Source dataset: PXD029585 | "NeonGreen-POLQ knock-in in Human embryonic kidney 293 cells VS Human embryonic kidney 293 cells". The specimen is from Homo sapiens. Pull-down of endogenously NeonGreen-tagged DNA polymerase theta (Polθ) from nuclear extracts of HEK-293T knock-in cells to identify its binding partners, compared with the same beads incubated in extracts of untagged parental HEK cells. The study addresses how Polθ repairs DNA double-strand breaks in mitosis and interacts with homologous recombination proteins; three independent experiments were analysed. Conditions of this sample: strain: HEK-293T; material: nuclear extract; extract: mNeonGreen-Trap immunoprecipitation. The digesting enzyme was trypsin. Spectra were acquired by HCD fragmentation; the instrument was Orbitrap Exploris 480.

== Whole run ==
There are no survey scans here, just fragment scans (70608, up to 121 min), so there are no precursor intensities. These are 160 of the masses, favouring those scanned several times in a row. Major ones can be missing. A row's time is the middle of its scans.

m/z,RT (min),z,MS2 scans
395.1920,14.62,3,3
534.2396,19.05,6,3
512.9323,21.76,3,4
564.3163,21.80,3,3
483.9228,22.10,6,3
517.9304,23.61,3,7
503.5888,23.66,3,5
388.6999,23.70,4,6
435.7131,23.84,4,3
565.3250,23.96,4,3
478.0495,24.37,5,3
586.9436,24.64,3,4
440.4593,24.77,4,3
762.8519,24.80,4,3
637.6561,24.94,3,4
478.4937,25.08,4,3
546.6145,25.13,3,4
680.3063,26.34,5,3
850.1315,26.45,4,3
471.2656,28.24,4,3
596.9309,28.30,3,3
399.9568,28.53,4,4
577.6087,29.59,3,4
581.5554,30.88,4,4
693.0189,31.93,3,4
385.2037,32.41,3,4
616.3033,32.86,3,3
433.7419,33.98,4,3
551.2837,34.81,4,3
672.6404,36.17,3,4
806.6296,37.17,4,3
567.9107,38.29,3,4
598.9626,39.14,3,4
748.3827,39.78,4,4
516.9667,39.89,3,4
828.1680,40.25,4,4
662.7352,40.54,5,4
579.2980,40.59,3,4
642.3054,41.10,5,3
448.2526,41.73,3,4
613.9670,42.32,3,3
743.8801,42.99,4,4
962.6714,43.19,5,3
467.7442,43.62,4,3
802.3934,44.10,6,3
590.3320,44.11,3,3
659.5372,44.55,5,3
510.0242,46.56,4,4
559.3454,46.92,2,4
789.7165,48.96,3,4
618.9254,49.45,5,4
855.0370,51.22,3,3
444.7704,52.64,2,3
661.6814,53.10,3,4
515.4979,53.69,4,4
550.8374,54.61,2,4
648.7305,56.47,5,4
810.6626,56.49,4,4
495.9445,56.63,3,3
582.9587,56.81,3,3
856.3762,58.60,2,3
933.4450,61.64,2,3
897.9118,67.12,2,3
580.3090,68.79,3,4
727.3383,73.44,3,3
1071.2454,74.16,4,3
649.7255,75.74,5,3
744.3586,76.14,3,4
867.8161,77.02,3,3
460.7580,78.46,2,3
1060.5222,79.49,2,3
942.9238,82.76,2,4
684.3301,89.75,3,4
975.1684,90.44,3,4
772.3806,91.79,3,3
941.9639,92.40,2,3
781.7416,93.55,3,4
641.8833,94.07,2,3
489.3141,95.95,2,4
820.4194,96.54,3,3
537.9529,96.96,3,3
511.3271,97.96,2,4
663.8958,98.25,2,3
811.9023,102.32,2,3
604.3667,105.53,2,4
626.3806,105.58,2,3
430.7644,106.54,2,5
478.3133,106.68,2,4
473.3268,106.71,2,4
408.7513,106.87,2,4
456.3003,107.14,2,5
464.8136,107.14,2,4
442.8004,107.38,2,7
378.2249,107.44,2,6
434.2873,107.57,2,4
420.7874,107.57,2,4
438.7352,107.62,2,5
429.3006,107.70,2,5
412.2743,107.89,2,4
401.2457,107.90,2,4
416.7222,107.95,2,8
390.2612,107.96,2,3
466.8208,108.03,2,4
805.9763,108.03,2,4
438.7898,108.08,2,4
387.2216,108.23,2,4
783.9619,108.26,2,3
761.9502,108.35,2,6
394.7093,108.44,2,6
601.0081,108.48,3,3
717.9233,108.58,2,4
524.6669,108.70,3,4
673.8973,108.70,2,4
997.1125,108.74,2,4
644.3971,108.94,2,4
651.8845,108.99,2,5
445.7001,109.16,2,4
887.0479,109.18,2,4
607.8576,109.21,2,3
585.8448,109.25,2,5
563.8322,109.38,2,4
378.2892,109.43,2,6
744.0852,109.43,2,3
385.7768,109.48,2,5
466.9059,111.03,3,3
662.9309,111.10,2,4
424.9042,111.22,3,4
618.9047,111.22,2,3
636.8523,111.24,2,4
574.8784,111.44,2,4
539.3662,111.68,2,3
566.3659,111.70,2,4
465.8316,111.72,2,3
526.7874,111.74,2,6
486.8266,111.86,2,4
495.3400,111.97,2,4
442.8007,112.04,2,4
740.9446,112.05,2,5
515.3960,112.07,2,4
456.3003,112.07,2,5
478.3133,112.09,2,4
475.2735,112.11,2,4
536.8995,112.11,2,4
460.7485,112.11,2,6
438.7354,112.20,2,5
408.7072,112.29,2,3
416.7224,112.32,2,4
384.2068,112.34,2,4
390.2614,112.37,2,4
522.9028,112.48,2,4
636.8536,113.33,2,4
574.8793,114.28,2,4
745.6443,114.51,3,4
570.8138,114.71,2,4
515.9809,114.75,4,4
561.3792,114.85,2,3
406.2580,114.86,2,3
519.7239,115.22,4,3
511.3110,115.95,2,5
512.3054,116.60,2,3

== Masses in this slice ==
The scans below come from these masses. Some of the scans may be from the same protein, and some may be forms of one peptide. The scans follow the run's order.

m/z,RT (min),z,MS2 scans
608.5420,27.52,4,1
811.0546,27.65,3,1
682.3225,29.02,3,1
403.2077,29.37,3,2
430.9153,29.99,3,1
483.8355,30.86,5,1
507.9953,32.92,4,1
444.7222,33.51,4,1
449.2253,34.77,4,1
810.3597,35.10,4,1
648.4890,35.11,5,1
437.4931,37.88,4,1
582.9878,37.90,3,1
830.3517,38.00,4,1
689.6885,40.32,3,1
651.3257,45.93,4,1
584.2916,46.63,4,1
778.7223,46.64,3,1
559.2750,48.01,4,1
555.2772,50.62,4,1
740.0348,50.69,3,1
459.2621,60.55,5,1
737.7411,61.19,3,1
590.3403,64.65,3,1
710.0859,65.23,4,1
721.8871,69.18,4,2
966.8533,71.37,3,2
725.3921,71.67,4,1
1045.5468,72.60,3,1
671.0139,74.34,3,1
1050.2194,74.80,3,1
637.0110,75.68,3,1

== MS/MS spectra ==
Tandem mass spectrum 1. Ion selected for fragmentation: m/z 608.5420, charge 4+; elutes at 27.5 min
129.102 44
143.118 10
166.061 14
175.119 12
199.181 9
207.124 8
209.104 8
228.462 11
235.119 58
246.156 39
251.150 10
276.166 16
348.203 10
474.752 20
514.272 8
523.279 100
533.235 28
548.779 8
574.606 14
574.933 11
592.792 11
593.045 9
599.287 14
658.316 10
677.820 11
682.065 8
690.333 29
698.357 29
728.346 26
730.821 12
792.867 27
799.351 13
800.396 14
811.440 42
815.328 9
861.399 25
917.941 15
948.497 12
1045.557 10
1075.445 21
Ion assignments:
175.119 → y1
276.166 → y2
348.203 → int(PHL)
548.779 → y8²⁺
574.606 → y13³⁺
677.820 → y10²⁺
690.333 → y16³⁺
728.346 → y11²⁺
792.867 → y12²⁺
861.399 → y13²⁺
917.941 → y14²⁺
Best candidate: M[+15.9949]SKPHLHETEEQPYFRETR
Confidence: 99%
Likely interfering peptide: GIPHLVTHDAR (2+, m/z 608.33): y2 246.156, y5 599.287, y6 698.357, y7 811.440, y8 948.497, y9 1045.557

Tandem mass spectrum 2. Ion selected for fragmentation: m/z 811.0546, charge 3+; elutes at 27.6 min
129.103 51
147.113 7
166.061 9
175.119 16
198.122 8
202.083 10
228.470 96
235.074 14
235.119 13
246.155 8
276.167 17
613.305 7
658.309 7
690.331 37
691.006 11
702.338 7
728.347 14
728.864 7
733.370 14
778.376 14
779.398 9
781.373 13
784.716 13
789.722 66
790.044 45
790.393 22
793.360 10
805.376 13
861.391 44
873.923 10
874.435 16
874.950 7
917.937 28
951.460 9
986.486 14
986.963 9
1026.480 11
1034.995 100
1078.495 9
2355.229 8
Same neutral mass as scan 1, in a different charge state and at about the same time. Recurring here: scan 1's y1, y2, y11²⁺, y13²⁺, y14²⁺ and y16³⁺.
Ion assignments:
175.119 → y1
235.074 → b2
276.167 → y2
613.305 → y9²⁺
690.331 → y16³⁺
728.347 → y11²⁺
789.722 → precursor-CH4SO³⁺
805.376 → precursor-NH3³⁺
861.391 → y13²⁺
917.937 → y14²⁺
951.460 → y7-NH3
1026.480 → y16-NH3²⁺
1034.995 → y16²⁺
1078.495 → b17²⁺
Best candidate: M[+15.9949]SKPHLHETEEQPYFRETR
Confidence: 99%

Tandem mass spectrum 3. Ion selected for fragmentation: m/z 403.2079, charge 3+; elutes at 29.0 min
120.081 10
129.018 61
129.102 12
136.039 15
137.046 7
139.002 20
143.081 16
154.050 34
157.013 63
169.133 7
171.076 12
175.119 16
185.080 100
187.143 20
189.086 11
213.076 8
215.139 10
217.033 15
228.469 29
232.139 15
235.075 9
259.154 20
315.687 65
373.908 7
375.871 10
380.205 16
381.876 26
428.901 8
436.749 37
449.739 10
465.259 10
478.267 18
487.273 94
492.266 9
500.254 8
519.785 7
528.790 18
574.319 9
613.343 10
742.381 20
Ion assignments:
171.076 → b2-CH4SO
175.119 → y1
232.139 → y2
235.075 → b2
315.687 → y5²⁺
380.205 → y6²⁺
381.876 → precursor-CH4SO³⁺
436.749 → y7²⁺
478.267 → y8-H2O²⁺
487.273 → y8²⁺
500.254 → y4-NH3
613.343 → y5-NH3
742.381 → y6-NH3
Best candidate: SM[+15.9949]TLEIREGR
Confidence: 99%

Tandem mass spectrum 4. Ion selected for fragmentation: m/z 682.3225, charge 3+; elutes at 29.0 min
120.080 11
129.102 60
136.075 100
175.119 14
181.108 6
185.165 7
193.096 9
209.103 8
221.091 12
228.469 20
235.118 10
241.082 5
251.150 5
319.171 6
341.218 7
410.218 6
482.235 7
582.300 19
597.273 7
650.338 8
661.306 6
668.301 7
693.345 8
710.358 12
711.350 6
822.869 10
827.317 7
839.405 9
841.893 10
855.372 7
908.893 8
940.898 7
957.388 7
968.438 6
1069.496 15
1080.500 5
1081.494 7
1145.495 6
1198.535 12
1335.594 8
Ion assignments:
120.080 → Imm-F
136.075 → Imm-Y
175.119 → y1
235.118 → int(PH)
251.150 → int(HL)
582.300 → y4
597.273 → b5
668.301 → b11²⁺
693.345 → b6-NH3
710.358 → b6
839.405 → y6
841.893 → y13²⁺
968.438 → y7
1069.496 → y8
1198.535 → y9
1335.594 → b11
Best candidate: M[+15.9949]SKPHLHETEEQPYFR
Confidence: 99%

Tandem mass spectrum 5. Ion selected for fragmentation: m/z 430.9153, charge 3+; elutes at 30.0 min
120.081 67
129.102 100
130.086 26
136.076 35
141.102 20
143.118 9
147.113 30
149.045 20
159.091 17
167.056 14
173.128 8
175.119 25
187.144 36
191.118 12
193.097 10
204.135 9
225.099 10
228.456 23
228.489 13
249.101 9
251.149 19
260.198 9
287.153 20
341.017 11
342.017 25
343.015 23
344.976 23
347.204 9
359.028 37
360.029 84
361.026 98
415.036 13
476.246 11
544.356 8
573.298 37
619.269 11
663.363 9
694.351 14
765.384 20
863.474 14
Ion assignments:
129.102 → y1-H2O
130.086 → y1-NH3
147.113 → y1
159.091 → Imm-W
260.198 → y2
573.298 → y9-NH3²⁺
663.363 → y5
863.474 → y7
Best candidate: KLWSLHEHIK
Confidence: 90%

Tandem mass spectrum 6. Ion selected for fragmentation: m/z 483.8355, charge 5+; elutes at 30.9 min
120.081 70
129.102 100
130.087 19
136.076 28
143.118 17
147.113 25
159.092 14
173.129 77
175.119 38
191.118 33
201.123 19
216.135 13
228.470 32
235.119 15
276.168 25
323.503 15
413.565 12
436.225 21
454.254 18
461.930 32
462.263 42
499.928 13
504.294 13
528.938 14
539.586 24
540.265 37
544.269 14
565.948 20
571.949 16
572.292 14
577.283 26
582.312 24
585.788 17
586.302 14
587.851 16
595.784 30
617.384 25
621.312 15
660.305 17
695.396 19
Ion assignments:
120.081 → Imm-F
136.076 → Imm-Y
175.119 → y1
276.168 → y2
323.503 → y7³⁺
436.225 → y6²⁺
540.265 → y8-NH3²⁺
595.784 → b10²⁺
660.305 → b11²⁺
Best candidate: MSKPHLHETEEQPYFRETR
Confidence: 90%

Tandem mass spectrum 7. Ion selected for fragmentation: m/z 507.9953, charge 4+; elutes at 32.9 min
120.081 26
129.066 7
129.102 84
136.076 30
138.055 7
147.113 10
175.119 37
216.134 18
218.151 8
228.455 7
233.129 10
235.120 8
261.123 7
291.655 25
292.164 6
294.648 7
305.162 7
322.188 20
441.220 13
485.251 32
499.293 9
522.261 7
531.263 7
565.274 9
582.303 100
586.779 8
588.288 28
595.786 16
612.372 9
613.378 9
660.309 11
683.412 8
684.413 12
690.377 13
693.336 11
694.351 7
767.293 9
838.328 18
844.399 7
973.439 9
Relative to scan 4, the neutral mass is about 15.99 Da lighter. Recurring here: that scan's y1 and y4. Shifted by that mass, divided by the ion's charge: scan 4's b11²⁺ to 660.309.
Ion assignments:
120.081 → Imm-F
136.076 → Imm-Y
175.119 → y1
216.134 → int(SK)
233.129 → int(PY-CO)
235.120 → int(PH)
261.123 → int(PY)
291.655 → y4²⁺
305.162 → y2-NH3
322.188 → y2
485.251 → y3
522.261 → b9-H2O²⁺
531.263 → b9²⁺
565.274 → y4-NH3
582.303 → y4
586.779 → b10-H2O²⁺
595.786 → b10²⁺
660.309 → b11²⁺
693.336 → y5-NH3
Best candidate: MSKPHLHETEEQPYFR
Confidence: 90%

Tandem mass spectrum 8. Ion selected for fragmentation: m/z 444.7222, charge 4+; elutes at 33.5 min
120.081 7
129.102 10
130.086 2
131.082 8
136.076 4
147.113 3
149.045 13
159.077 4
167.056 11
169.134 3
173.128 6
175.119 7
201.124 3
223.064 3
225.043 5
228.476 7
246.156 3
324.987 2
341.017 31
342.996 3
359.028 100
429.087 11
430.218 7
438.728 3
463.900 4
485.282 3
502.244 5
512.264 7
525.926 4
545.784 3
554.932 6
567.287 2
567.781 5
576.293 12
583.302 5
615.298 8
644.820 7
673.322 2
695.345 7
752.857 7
Ion assignments:
120.081 → Imm-F
173.128 → a2
175.119 → y1
201.124 → b2
430.218 → y10³⁺
438.728 → y7²⁺
463.900 → y11³⁺
502.244 → y12³⁺
512.264 → y8²⁺
525.926 → y13³⁺
554.932 → y14³⁺
567.287 → y9-H2O²⁺
567.781 → y9-NH3²⁺
576.293 → y9²⁺
644.820 → y10²⁺
673.322 → y5-NH3
695.345 → y11²⁺
752.857 → y12²⁺
Best candidate: ISADTHQFSVTERER
Confidence: 99%

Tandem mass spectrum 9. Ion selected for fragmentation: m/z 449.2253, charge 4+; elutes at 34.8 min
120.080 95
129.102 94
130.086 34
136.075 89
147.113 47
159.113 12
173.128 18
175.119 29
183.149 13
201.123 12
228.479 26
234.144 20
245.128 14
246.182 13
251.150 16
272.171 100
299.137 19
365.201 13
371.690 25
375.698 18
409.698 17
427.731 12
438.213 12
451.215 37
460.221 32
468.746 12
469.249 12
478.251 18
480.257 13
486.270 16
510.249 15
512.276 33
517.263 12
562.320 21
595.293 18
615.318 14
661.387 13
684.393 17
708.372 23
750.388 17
Ion assignments:
120.080 → Imm-F
129.102 → y1-H2O
130.086 → y1-NH3
147.113 → y1
245.128 → b2
246.182 → y2
375.698 → y6²⁺
468.746 → y8²⁺
469.249 → b4-NH3
486.270 → b4
512.276 → y4
517.263 → y13³⁺
615.318 → b5
750.388 → y6
Best candidate: FPLQEENSVTHHEVK
Confidence: 99%

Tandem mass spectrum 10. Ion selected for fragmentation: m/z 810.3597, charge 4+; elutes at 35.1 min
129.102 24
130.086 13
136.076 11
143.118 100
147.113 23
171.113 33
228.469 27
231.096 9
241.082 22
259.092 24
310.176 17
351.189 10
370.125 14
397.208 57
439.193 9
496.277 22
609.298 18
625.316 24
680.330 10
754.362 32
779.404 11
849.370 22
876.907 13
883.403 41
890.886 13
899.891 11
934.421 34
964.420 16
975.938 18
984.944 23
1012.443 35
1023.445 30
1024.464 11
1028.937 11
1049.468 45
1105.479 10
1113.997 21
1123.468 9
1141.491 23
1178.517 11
Ion assignments:
129.102 → y1-H2O
130.086 → y1-NH3
136.076 → Imm-Y
143.118 → a2
147.113 → y1
171.113 → b2
231.096 → int(TE)
241.082 → int(EE-H2O)
259.092 → int(EE)
310.176 → y2
397.208 → y3
439.193 → int(SDVH)
496.277 → y4
609.298 → b6
625.316 → y5
680.330 → b7
754.362 → y6
779.404 → b8
876.907 → b16²⁺
883.403 → y7
934.421 → b17²⁺
975.938 → b18-H2O²⁺
984.944 → b18²⁺
1012.443 → y8
1023.445 → y26³⁺
1049.468 → b19²⁺
1105.479 → b20-NH3²⁺
1113.997 → b20²⁺
1123.468 → y9-H2O
1141.491 → y9
1178.517 → b21²⁺
Best candidate: AVSDVHAVKEDRENSDDTEEEEEEVSYK
Confidence: 99%

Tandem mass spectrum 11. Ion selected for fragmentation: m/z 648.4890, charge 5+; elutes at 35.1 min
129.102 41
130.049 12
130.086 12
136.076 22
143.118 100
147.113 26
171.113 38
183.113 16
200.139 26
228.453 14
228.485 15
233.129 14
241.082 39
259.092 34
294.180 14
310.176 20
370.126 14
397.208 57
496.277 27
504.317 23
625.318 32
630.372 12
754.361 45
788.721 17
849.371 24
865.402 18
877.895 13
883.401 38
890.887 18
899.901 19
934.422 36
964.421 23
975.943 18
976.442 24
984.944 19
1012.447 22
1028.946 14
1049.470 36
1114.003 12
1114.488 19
The same neutral mass as scan 10, at another charge and at about the same time. The peaks in common include that scan's y1, y2, y3, y4, y5, y6, y7 and y8.
Ion assignments:
129.102 → y1-H2O
130.086 → y1-NH3
136.076 → Imm-Y
143.118 → a2
147.113 → y1
171.113 → b2
241.082 → int(EE-H2O)
259.092 → int(EE)
310.176 → y2
397.208 → y3
496.277 → y4
625.318 → y5
754.361 → y6
883.401 → y7
934.422 → b17²⁺
975.943 → b18-H2O²⁺
976.442 → b18-NH3²⁺
984.944 → b18²⁺
1012.447 → y8
1049.470 → b19²⁺
Best candidate: AVSDVHAVKEDRENSDDTEEEEEEVSYK
Confidence: 90%

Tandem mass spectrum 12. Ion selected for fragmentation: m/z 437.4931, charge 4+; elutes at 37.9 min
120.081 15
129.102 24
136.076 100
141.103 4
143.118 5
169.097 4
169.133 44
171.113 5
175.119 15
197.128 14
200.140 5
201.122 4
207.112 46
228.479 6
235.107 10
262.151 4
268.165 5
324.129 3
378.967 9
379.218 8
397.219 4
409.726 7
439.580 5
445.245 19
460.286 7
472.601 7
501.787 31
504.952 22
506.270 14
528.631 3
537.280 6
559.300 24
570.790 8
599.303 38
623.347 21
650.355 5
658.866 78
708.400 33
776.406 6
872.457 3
Ion assignments:
136.076 → Imm-Y
141.103 → int(AP-CO)
143.118 → int(VA-CO)
169.097 → int(AP)
169.133 → int(PV-CO)
171.113 → int(VA)
175.119 → y1
197.128 → int(PV)
200.140 → int(AK)
207.112 → a2
235.107 → b2
262.151 → y2
268.165 → int(APV)
378.967 → y14⁴⁺
379.218 → y14⁴⁺+i
409.726 → y7²⁺
439.580 → y12³⁺
445.245 → y8²⁺
460.286 → y4
472.601 → y13³⁺
501.787 → y9²⁺
504.952 → y14³⁺
528.631 → y15³⁺
559.300 → y10²⁺
623.347 → y11²⁺
650.355 → y12-NH3²⁺
658.866 → y12²⁺
708.400 → y13²⁺
872.457 → y8-NH3
Best candidate: YAPVAKDLASRDVVSR
Confidence: 99%

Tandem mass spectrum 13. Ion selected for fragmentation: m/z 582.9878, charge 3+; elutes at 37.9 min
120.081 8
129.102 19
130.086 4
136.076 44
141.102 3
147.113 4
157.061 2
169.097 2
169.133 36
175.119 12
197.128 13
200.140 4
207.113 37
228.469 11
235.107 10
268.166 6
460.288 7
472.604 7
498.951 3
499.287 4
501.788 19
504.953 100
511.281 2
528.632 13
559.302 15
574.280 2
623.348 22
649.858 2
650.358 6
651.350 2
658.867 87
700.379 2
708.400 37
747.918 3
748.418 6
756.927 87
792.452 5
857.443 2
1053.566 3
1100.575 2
The same neutral mass as scan 12, in a different charge state and at about the same time. The peaks in common include that scan's y9²⁺, y10²⁺, y11²⁺, y12²⁺, y13²⁺, y13³⁺, y14³⁺ and y15³⁺.
Ion assignments:
136.076 → Imm-Y
141.102 → int(AP-CO)
169.097 → int(AP)
169.133 → int(PV-CO)
175.119 → y1
197.128 → int(PV)
200.140 → int(AK)
207.113 → a2
235.107 → b2
268.166 → int(APV)
460.288 → y4
472.604 → y13³⁺
501.788 → y9²⁺
504.953 → y14³⁺
528.632 → y15³⁺
559.302 → y10²⁺
623.348 → y11²⁺
649.858 → y12-H2O²⁺
650.358 → y12-NH3²⁺
658.867 → y12²⁺
708.400 → y13²⁺
747.918 → y14-H2O²⁺
748.418 → y14-NH3²⁺
756.927 → y14²⁺
792.452 → y15²⁺
1100.575 → y10-NH3
Best candidate: YAPVAKDLASRDVVSR
Confidence: 99%

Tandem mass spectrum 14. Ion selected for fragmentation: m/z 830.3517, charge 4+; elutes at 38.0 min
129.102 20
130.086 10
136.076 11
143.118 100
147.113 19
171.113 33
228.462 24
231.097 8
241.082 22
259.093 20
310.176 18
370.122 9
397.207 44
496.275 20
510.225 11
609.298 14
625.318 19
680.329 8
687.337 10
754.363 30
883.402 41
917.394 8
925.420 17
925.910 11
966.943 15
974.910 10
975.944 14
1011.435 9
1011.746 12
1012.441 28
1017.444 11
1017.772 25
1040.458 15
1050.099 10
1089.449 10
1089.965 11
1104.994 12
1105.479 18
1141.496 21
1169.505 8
Relative to scan 10, the neutral mass is about 79.97 Da heavier. Shared peaks include that scan's y2, y3, y4, y5, y6, y7, y8 and y9. Shifted by that mass, divided by the ion's charge: scan 10's b19²⁺ to 1089.449, y26³⁺ to 1050.099.
Ion assignments:
129.102 → y1-H2O
130.086 → y1-NH3
136.076 → Imm-Y
143.118 → a2
147.113 → y1
171.113 → b2
231.097 → int(TE)
241.082 → int(EE-H2O)
259.093 → int(EE)
310.176 → y2
397.207 → y3
496.275 → y4
609.298 → b6
625.318 → y5
680.329 → b7
754.363 → y6
883.402 → y7
925.420 → b17-H3PO4²⁺
975.944 → b18-H3PO4²⁺
1012.441 → y8
1040.458 → b19-H3PO4²⁺
1050.099 → y26³⁺
1089.449 → b19²⁺
1104.994 → b20-H3PO4²⁺
1141.496 → y9
1169.505 → b21-H3PO4²⁺
Best candidate: AVSDVHAVKEDRENS[+79.9663]DDTEEEEEEVSYK
Confidence: 85%

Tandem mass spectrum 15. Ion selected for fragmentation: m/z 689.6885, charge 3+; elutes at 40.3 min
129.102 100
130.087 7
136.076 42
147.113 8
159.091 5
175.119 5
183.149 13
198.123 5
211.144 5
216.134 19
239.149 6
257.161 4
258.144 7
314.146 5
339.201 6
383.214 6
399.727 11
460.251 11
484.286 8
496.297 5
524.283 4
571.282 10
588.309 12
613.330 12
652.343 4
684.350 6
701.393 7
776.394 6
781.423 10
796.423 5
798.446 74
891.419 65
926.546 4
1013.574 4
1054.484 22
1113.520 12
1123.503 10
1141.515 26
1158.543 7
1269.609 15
Ion assignments:
129.102 → y1-H2O
130.087 → y1-NH3
136.076 → Imm-Y
147.113 → y1
183.149 → int(PI-CO)
198.123 → int(SK-H2O)
211.144 → int(PI)
216.134 → int(SK)
239.149 → b2-NH3
257.161 → y2-H2O
258.144 → y2-NH3
314.146 → int(QGQ)
339.201 → int(PIQ)
399.727 → y7²⁺
460.251 → y4
484.286 → b4
524.283 → int(PIQGQ)
571.282 → y5-NH3
588.309 → y5
613.330 → b5
652.343 → int(PIQGQQ)
701.393 → y6
776.394 → b6
781.423 → y7-NH3
798.446 → y7
891.419 → b7
926.546 → y8
1013.574 → y9
1054.484 → b8
1113.520 → a9
1123.503 → b9-H2O
1141.515 → b9
1269.609 → b10
Best candidate: VRIDEYDYSKPIQGQQK
Confidence: 99%

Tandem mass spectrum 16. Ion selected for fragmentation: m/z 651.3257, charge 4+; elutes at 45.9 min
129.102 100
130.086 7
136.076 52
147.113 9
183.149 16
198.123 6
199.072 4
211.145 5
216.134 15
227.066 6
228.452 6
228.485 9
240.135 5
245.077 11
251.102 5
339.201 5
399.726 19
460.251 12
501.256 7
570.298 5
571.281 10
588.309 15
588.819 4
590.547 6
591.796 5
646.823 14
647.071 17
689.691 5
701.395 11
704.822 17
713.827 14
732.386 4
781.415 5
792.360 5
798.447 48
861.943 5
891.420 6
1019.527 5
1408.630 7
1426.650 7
Compared with scan 15, the neutral mass is about 535.23 Da heavier. The peaks in common include that scan's y1, y4, y5, y6, y7 and y7²⁺. Shifted by that mass: scan 15's b7 to 1426.650 (b11 here).
Ion assignments:
129.102 → y1-H2O
130.086 → y1-NH3
136.076 → Imm-Y
147.113 → y1
183.149 → int(PI-CO)
198.123 → int(SK-H2O)
211.145 → int(PI)
216.134 → int(SK)
227.066 → b2-H2O
245.077 → b2
251.102 → int(YS)
339.201 → int(PIQ)
399.726 → y7²⁺
460.251 → y4
501.256 → b8-H2O²⁺
571.281 → y5-NH3
588.309 → y5
588.819 → y10²⁺
646.823 → precursor-H2O⁴⁺
647.071 → precursor-NH3⁴⁺
689.691 → y17³⁺
701.395 → y6
704.822 → b11-H2O²⁺
713.827 → b11²⁺
732.386 → y18³⁺
781.415 → y7-NH3
798.447 → y7
1408.630 → b11-H2O
1426.650 → b11
Best candidate: EDYKVRIDEYDYSKPIQGQQK
Confidence: 99%

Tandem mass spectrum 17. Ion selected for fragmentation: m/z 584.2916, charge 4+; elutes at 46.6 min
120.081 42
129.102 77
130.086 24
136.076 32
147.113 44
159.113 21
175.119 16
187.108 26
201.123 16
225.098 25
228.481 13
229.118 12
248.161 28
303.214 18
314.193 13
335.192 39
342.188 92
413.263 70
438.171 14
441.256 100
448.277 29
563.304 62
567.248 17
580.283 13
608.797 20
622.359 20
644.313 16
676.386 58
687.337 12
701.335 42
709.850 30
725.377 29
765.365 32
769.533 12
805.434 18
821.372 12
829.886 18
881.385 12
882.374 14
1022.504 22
Ion assignments:
120.081 → Imm-F
129.102 → y1-H2O
130.086 → y1-NH3
136.076 → Imm-Y
147.113 → y1
201.123 → int(LS)
229.118 → int(LD)
248.161 → y2
314.193 → a3
335.192 → y3
342.188 → b3
413.263 → a4
441.256 → b4
448.277 → y4
563.304 → y5
580.283 → b10²⁺
608.797 → b11²⁺
644.313 → b12²⁺
676.386 → y6
701.335 → b13²⁺
765.365 → b14²⁺
805.434 → y7
821.372 → b15-NH3²⁺
829.886 → b15²⁺
1022.504 → b9
Best candidate: RGQVPSSFYHGANQELDLSTK
Confidence: 99%

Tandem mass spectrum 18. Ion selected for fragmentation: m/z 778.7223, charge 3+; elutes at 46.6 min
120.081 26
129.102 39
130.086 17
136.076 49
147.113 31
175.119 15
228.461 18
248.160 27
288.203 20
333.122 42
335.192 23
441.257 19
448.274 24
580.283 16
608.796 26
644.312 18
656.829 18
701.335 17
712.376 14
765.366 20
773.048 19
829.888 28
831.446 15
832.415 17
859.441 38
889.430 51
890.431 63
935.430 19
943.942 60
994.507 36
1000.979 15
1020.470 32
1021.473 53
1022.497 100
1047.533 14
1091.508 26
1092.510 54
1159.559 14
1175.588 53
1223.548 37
Same neutral mass as scan 17, at another charge and at about the same time. Recurring here: scan 17's b12²⁺, b13²⁺, b14²⁺, b15²⁺, y1, y2, y3 and y4.
Ion assignments:
120.081 → Imm-F
129.102 → y1-H2O
130.086 → y1-NH3
136.076 → Imm-Y
147.113 → y1
248.160 → y2
335.192 → y3
441.257 → b4
448.274 → y4
580.283 → b10²⁺
608.796 → b11²⁺
644.312 → b12²⁺
656.829 → y12²⁺
701.335 → b13²⁺
712.376 → b7
765.366 → b14²⁺
773.048 → precursor-NH3³⁺
829.888 → b15²⁺
831.446 → a8
859.441 → b8
935.430 → b17-NH3²⁺
943.942 → b17²⁺
994.507 → a9
1022.497 → b9
1047.533 → y9
1159.559 → b10
1175.588 → y11
Best candidate: RGQVPSSFYHGANQELDLSTK
Confidence: 99%
Likely interfering peptide: M[+15.9949]GQMAMGGAMGINNR (2+, m/z 777.84): y1 175.119, b3 333.122, y9 889.430, y10 1020.470, y11 1091.508

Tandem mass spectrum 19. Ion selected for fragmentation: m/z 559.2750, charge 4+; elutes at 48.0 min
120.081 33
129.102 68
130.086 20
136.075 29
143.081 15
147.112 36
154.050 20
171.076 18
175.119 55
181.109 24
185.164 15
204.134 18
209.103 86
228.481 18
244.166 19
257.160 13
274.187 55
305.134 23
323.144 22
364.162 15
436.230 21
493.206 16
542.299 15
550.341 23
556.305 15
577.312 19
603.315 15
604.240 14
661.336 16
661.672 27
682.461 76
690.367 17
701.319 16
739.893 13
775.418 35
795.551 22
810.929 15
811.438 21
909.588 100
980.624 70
Ion assignments:
120.081 → Imm-F
129.102 → y1-H2O
130.086 → y1-NH3
147.112 → y1
171.076 → b2-CH4SO
204.134 → y2
364.162 → y4
493.206 → y5
604.240 → y6-NH3
739.893 → y14²⁺
775.418 → y15²⁺
810.929 → y16²⁺
Best candidate: SM[+15.9949]QNHAAVFRVGSVLQEGCGK
Confidence: 90%

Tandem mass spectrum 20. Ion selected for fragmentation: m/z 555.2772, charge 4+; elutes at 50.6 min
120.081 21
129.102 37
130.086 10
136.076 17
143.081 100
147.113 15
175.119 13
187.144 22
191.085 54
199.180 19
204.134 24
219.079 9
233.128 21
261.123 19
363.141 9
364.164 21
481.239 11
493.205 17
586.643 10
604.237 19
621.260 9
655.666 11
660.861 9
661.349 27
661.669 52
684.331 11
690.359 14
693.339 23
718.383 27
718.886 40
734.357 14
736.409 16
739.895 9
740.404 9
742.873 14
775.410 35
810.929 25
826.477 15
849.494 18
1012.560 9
Against scan 19, this peptide measures about 15.99 Da lighter. Recurring here: scan 19's y1, y2, y4, y5, y14²⁺, y15²⁺ and y16²⁺.
Ion assignments:
120.081 → Imm-F
129.102 → y1-H2O
130.086 → y1-NH3
143.081 → int(AA)
147.113 → y1
191.085 → a2
204.134 → y2
219.079 → b2
364.164 → y4
493.205 → y5
586.643 → y17³⁺
604.237 → y6-NH3
621.260 → y6
684.331 → b13-H2O²⁺
690.359 → y13²⁺
693.339 → b13²⁺
739.895 → y14²⁺
742.873 → b14²⁺
775.410 → y15²⁺
810.929 → y16²⁺
Best candidate: SMQNHAAVFRVGSVLQEGCGK
Confidence: 99%

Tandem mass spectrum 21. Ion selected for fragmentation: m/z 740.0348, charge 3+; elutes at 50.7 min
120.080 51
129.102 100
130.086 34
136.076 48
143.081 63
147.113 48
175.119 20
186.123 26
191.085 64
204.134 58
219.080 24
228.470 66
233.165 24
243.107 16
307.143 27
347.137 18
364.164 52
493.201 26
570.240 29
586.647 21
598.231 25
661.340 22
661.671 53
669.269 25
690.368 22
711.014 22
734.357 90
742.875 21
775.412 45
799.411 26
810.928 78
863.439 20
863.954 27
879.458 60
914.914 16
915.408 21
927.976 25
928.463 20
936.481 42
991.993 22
The same neutral mass as scan 20, in a different charge state and at about the same time. Recurring here: that scan's b14²⁺, y1, y2, y4, y5, y13²⁺, y15²⁺ and y16²⁺.
Ion assignments:
120.080 → Imm-F
129.102 → y1-H2O
130.086 → y1-NH3
143.081 → int(AA)
147.113 → y1
186.123 → y2-H2O
191.085 → a2
204.134 → y2
219.080 → b2
243.107 → int(QN)
307.143 → y3
347.137 → b3
364.164 → y4
493.201 → y5
598.231 → b5
669.269 → b6
690.368 → y13²⁺
734.357 → y7
742.875 → b14²⁺
775.412 → y15²⁺
799.411 → b15²⁺
810.928 → y16²⁺
863.439 → b16²⁺
879.458 → y17²⁺
927.976 → b17²⁺
936.481 → y18²⁺
991.993 → y19-NH3²⁺
Best candidate: SMQNHAAVFRVGSVLQEGCGK
Confidence: 99%

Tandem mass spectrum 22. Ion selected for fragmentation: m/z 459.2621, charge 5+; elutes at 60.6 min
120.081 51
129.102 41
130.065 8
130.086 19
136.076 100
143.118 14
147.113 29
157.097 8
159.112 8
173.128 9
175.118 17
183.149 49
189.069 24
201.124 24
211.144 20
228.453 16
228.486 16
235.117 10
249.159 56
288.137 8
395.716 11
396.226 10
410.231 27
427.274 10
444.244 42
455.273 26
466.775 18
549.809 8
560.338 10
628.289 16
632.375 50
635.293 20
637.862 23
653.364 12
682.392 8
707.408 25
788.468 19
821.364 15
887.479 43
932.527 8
Ion assignments:
120.081 → b2-NH3²⁺
129.102 → y1-H2O
130.086 → y1-NH3
147.113 → y1
410.231 → b9²⁺
427.274 → a5
455.273 → b5
466.775 → b10²⁺
560.338 → y5
682.392 → b8
707.408 → y6
932.527 → b10
Best candidate: VRAGAVGAHLPASGLDIFGDLKK
Confidence: 90%

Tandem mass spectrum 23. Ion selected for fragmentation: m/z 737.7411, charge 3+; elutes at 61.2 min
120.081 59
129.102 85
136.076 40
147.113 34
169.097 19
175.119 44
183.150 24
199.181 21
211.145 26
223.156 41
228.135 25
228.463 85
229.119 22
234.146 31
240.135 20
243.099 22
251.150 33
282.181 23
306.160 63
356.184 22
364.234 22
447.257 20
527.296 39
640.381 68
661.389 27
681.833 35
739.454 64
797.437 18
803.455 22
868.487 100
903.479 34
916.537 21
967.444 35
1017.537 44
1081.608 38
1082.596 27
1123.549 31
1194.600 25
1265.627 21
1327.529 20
Ion assignments:
129.102 → y1-H2O
147.113 → y1
234.146 → y2
447.257 → y4
527.296 → b4
640.381 → b5
661.389 → y6
739.454 → b6
868.487 → b7
1017.537 → y9
1081.608 → b9
Best candidate: REQIIVEVNLNNQTLNVSK
Confidence: 99%

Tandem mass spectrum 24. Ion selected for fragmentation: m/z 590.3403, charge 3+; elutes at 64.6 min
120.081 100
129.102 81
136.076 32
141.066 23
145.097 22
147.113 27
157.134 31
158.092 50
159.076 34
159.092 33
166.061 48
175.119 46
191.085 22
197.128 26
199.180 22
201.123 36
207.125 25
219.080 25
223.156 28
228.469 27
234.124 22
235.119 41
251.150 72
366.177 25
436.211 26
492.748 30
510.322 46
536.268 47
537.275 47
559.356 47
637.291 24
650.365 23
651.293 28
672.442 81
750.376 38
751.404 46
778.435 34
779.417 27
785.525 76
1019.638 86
Ion assignments:
158.092 → y1-NH3
175.119 → y1
223.156 → a2
251.150 → b2
366.177 → b3
492.748 → b9²⁺
510.322 → y9²⁺
559.356 → y5
672.442 → y6
750.376 → b7
785.525 → y7
1019.638 → y9
Best candidate: LHDIDGVPHLILIASR
Confidence: 90%

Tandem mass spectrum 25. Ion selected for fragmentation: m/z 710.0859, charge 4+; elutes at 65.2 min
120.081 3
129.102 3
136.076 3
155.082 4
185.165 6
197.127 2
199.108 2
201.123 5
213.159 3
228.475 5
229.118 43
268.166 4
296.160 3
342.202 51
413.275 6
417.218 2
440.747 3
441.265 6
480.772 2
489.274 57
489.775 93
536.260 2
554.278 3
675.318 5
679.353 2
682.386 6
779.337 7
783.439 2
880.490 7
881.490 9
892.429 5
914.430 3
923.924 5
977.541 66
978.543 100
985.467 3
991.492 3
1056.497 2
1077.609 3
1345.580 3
Ion assignments:
136.076 → Imm-Y
417.218 → y4
536.260 → b5
554.278 → y5
779.337 → b7
892.429 → b8
914.430 → y9
923.924 → y19²⁺
985.467 → y10
991.492 → b9
1056.497 → y11
1345.580 → y14
Best candidate: HVNGQDQIVPGLYACGEAACASVHGANR
Confidence: 90%
Likely interfering peptide: VELVPPTPAEIPR (2+, m/z 709.41): b2 229.118, b3 342.202, y6 682.386, y7 783.439, y8 880.490, y9 977.541

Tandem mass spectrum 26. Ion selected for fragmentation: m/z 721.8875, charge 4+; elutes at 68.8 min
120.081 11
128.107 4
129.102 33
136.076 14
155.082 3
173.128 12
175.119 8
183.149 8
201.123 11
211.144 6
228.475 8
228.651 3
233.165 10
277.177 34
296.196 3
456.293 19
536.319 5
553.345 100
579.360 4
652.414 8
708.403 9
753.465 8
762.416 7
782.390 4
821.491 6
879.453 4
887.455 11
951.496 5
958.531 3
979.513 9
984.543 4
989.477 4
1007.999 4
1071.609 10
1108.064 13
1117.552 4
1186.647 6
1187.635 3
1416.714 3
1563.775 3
Ion assignments:
136.076 → Imm-Y
173.128 → a2
175.119 → y1
201.123 → b2
228.651 → y4²⁺
277.177 → y5²⁺
296.196 → b3-H2O
456.293 → y4
536.319 → b9²⁺
553.345 → y5
652.414 → y6
708.403 → b12²⁺
753.465 → y7
762.416 → b6
958.531 → b8
979.513 → b17²⁺
1071.609 → b9
1108.064 → b20-H2O²⁺
1186.647 → b10
Best candidate: VTLEYRPVIDKTLNEADCATVPPAIR
Confidence: 90%

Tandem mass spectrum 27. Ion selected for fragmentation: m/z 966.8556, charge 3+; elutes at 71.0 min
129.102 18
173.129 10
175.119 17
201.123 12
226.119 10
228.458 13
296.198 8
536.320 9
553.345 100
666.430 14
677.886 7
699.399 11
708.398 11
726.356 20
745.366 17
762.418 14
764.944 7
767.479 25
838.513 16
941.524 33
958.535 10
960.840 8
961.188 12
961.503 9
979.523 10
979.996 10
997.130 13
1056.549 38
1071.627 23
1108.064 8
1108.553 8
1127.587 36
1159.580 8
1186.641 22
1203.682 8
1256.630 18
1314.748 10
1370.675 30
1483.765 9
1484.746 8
Ion assignments: no ion series assigned
Best candidate: no peptide assigned

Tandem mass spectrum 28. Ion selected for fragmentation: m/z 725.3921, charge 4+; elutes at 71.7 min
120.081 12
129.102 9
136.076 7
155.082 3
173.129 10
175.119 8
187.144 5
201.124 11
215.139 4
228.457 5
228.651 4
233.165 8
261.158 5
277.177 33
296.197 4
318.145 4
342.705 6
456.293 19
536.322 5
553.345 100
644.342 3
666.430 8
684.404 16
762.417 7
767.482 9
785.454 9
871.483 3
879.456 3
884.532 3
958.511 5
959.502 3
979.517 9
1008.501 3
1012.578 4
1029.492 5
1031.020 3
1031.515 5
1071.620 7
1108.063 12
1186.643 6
Ion assignments: no ion series assigned
Best candidate: unidentified

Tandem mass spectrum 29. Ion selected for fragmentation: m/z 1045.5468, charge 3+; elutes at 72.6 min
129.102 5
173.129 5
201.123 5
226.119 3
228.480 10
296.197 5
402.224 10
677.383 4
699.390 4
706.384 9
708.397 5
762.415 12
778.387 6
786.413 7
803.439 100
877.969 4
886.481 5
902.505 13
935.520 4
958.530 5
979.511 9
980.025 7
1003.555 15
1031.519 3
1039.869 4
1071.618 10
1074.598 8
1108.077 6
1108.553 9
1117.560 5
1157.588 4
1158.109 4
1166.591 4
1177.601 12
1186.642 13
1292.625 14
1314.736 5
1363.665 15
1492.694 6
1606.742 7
Compared with scan 26, the neutral mass is about 250.10 Da heavier. Recurring here: that scan's b2, b6, b8, b9, b10, b12²⁺ and b17²⁺. Moved by the same mass, divided by the ion's charge: scan 26's y4 to 706.384 (y6 here), y5 to 803.439 (y7 here), y5²⁺ to 402.224 (y7²⁺ here), y6 to 902.505 (y8 here), y7 to 1003.555 (y9 here).
Ion assignments:
173.129 → a2
201.123 → b2
296.197 → b3-H2O
402.224 → y7²⁺
699.390 → b12-H2O²⁺
706.384 → y6
708.397 → b12²⁺
762.415 → b6
786.413 → y7-NH3
803.439 → y7
877.969 → b15-NH3²⁺
886.481 → b15²⁺
902.505 → y8
958.530 → b8
979.511 → b17²⁺
1003.555 → y9
1039.869 → precursor-NH3³⁺
1071.618 → b9
1074.598 → y10
1108.553 → b20-NH3²⁺
1157.588 → b21-H2O²⁺
1166.591 → b21²⁺
1177.601 → y11
1186.642 → b10
1292.625 → y12
1314.736 → b11
1363.665 → y13
1492.694 → y14
1606.742 → y15
Best candidate: VTLEYRPVIDKTLNEADCATVPPAIRSY
Confidence: 99%

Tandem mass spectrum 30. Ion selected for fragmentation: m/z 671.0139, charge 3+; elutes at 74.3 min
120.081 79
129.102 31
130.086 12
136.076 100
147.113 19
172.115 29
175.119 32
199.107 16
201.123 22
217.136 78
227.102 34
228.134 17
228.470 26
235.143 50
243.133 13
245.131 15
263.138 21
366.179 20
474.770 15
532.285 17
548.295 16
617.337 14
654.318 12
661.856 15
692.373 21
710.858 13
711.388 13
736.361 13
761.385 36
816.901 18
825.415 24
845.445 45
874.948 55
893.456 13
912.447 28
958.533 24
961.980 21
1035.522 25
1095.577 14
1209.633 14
Ion assignments:
120.081 → Imm-F
136.076 → Imm-Y
175.119 → y1
228.134 → int(VQ)
235.143 → a2
243.133 → int(LE)
263.138 → b2
474.770 → y7²⁺
532.285 → y8²⁺
654.318 → y10²⁺
710.858 → y11²⁺
761.385 → y12²⁺
816.901 → y13-NH3²⁺
825.415 → y13²⁺
874.948 → y14²⁺
Best candidate: YVVQTLEDDFQQTLRR
Confidence: 99%

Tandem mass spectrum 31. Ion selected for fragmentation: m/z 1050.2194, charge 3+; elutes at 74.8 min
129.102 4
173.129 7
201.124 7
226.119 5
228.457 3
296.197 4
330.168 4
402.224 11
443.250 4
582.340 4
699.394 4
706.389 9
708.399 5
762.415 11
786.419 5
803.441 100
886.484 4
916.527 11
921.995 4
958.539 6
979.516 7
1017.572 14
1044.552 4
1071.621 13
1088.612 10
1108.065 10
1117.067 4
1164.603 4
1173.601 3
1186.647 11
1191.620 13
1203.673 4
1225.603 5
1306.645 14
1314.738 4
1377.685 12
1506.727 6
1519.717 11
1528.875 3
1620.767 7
Ion assignments: no ion series assigned
Best candidate: none found

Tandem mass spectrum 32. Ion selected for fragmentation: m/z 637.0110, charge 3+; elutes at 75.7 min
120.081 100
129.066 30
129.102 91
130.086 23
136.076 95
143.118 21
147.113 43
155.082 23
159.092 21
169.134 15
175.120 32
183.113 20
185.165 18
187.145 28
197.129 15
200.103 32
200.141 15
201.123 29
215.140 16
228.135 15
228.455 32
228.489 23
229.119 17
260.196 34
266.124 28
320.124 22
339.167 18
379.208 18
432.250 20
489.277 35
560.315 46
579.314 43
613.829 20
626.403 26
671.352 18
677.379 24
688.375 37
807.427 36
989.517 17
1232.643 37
Ion assignments:
120.081 → Imm-F
129.066 → b2
129.102 → y1-H2O
130.086 → y1-NH3
147.113 → y1
200.103 → b3
228.135 → int(GAV)
260.196 → y2
266.124 → int(GAH)
320.124 → int(FGD)
379.208 → int(GAHL)
432.250 → y4
489.277 → y9²⁺
579.314 → y5
677.379 → b8
807.427 → y7
989.517 → b12
1232.643 → y12
Best candidate: AGAVGAHLPASGLDIFGDLK
Confidence: 99%

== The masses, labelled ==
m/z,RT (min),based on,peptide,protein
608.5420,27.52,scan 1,M[+15.9949]SKPHLHETEEQPYFRETR,ZNF652
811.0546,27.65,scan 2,M[+15.9949]SKPHLHETEEQPYFRETR,ZNF652
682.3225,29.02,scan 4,M[+15.9949]SKPHLHETEEQPYFR,ZNF652
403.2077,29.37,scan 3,SM[+15.9949]TLEIREGR,SDHA
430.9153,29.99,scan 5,KLWSLHEHIK,ZNF652
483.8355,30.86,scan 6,MSKPHLHETEEQPYFRETR,ZNF652
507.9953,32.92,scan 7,MSKPHLHETEEQPYFR,ZNF652
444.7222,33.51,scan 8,ISADTHQFSVTERER,ERGIC2
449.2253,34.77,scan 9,FPLQEENSVTHHEVK,KMT5A
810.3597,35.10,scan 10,AVSDVHAVKEDRENSDDTEEEEEEVSYK,ZNF652
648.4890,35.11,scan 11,AVSDVHAVKEDRENSDDTEEEEEEVSYK,ZNF652
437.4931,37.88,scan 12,YAPVAKDLASRDVVSR,SDHA
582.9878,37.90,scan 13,YAPVAKDLASRDVVSR,SDHA
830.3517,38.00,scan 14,AVSDVHAVKEDRENS[+79.9663]DDTEEEEEEVSYK,ZNF652
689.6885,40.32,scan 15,VRIDEYDYSKPIQGQQK,SDHA
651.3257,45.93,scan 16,EDYKVRIDEYDYSKPIQGQQK,SDHA
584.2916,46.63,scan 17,RGQVPSSFYHGANQELDLSTK,ZNF652
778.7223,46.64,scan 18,RGQVPSSFYHGANQELDLSTK,ZNF652
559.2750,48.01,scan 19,SM[+15.9949]QNHAAVFRVGSVLQEGCGK,SDHA
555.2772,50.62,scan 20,SMQNHAAVFRVGSVLQEGCGK,SDHA
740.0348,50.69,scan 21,SMQNHAAVFRVGSVLQEGCGK,SDHA
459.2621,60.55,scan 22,VRAGAVGAHLPASGLDIFGDLKK,SEC11C
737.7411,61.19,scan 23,REQIIVEVNLNNQTLNVSK,ZNF652
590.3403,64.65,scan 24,LHDIDGVPHLILIASR,KMT5A
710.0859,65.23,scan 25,HVNGQDQIVPGLYACGEAACASVHGANR,SDHA
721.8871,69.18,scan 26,VTLEYRPVIDKTLNEADCATVPPAIR,SDHA
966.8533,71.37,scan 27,unlabelled,-
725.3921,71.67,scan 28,unlabelled,-
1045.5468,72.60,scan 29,VTLEYRPVIDKTLNEADCATVPPAIRSY,SDHA
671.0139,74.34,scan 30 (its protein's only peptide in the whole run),YVVQTLEDDFQQTLRR,SIMC1 (rests on one peptide)
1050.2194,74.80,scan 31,unlabelled,-
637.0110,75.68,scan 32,AGAVGAHLPASGLDIFGDLK,SEC11C

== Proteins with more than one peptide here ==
- Scans 1, 2, 4, 5, 6, 7, 10, 11, 14, 17, 18 and 23: 6 peptides of Zinc finger protein 652 (ZNF652, Q9Y2D9). These scans cover residues 29-49, 67-132 and 310-319 of its 606 residues.
- Scans 3, 12, 13, 15, 16, 19, 20, 21, 25, 26 and 29: 8 peptides of Succinate dehydrogenase [ubiquinone] flavoprotein subunit, mitochondrial (SDHA, P31040). These scans cover residues 330-355, 424-451, 518-538, 595-615 and 637-664 of its 664 residues.
- Scans 9 and 24: 2 peptides of N-lysine methyltransferase KMT5A (KMT5A, Q9NQR1). These scans cover residues 109-123 and 350-365 of its 393 residues.
- Scans 22 and 32: 2 peptides of Signal peptidase complex catalytic subunit SEC11C (SEC11C, Q9BY50). These scans cover residues 2-24 of its 192 residues.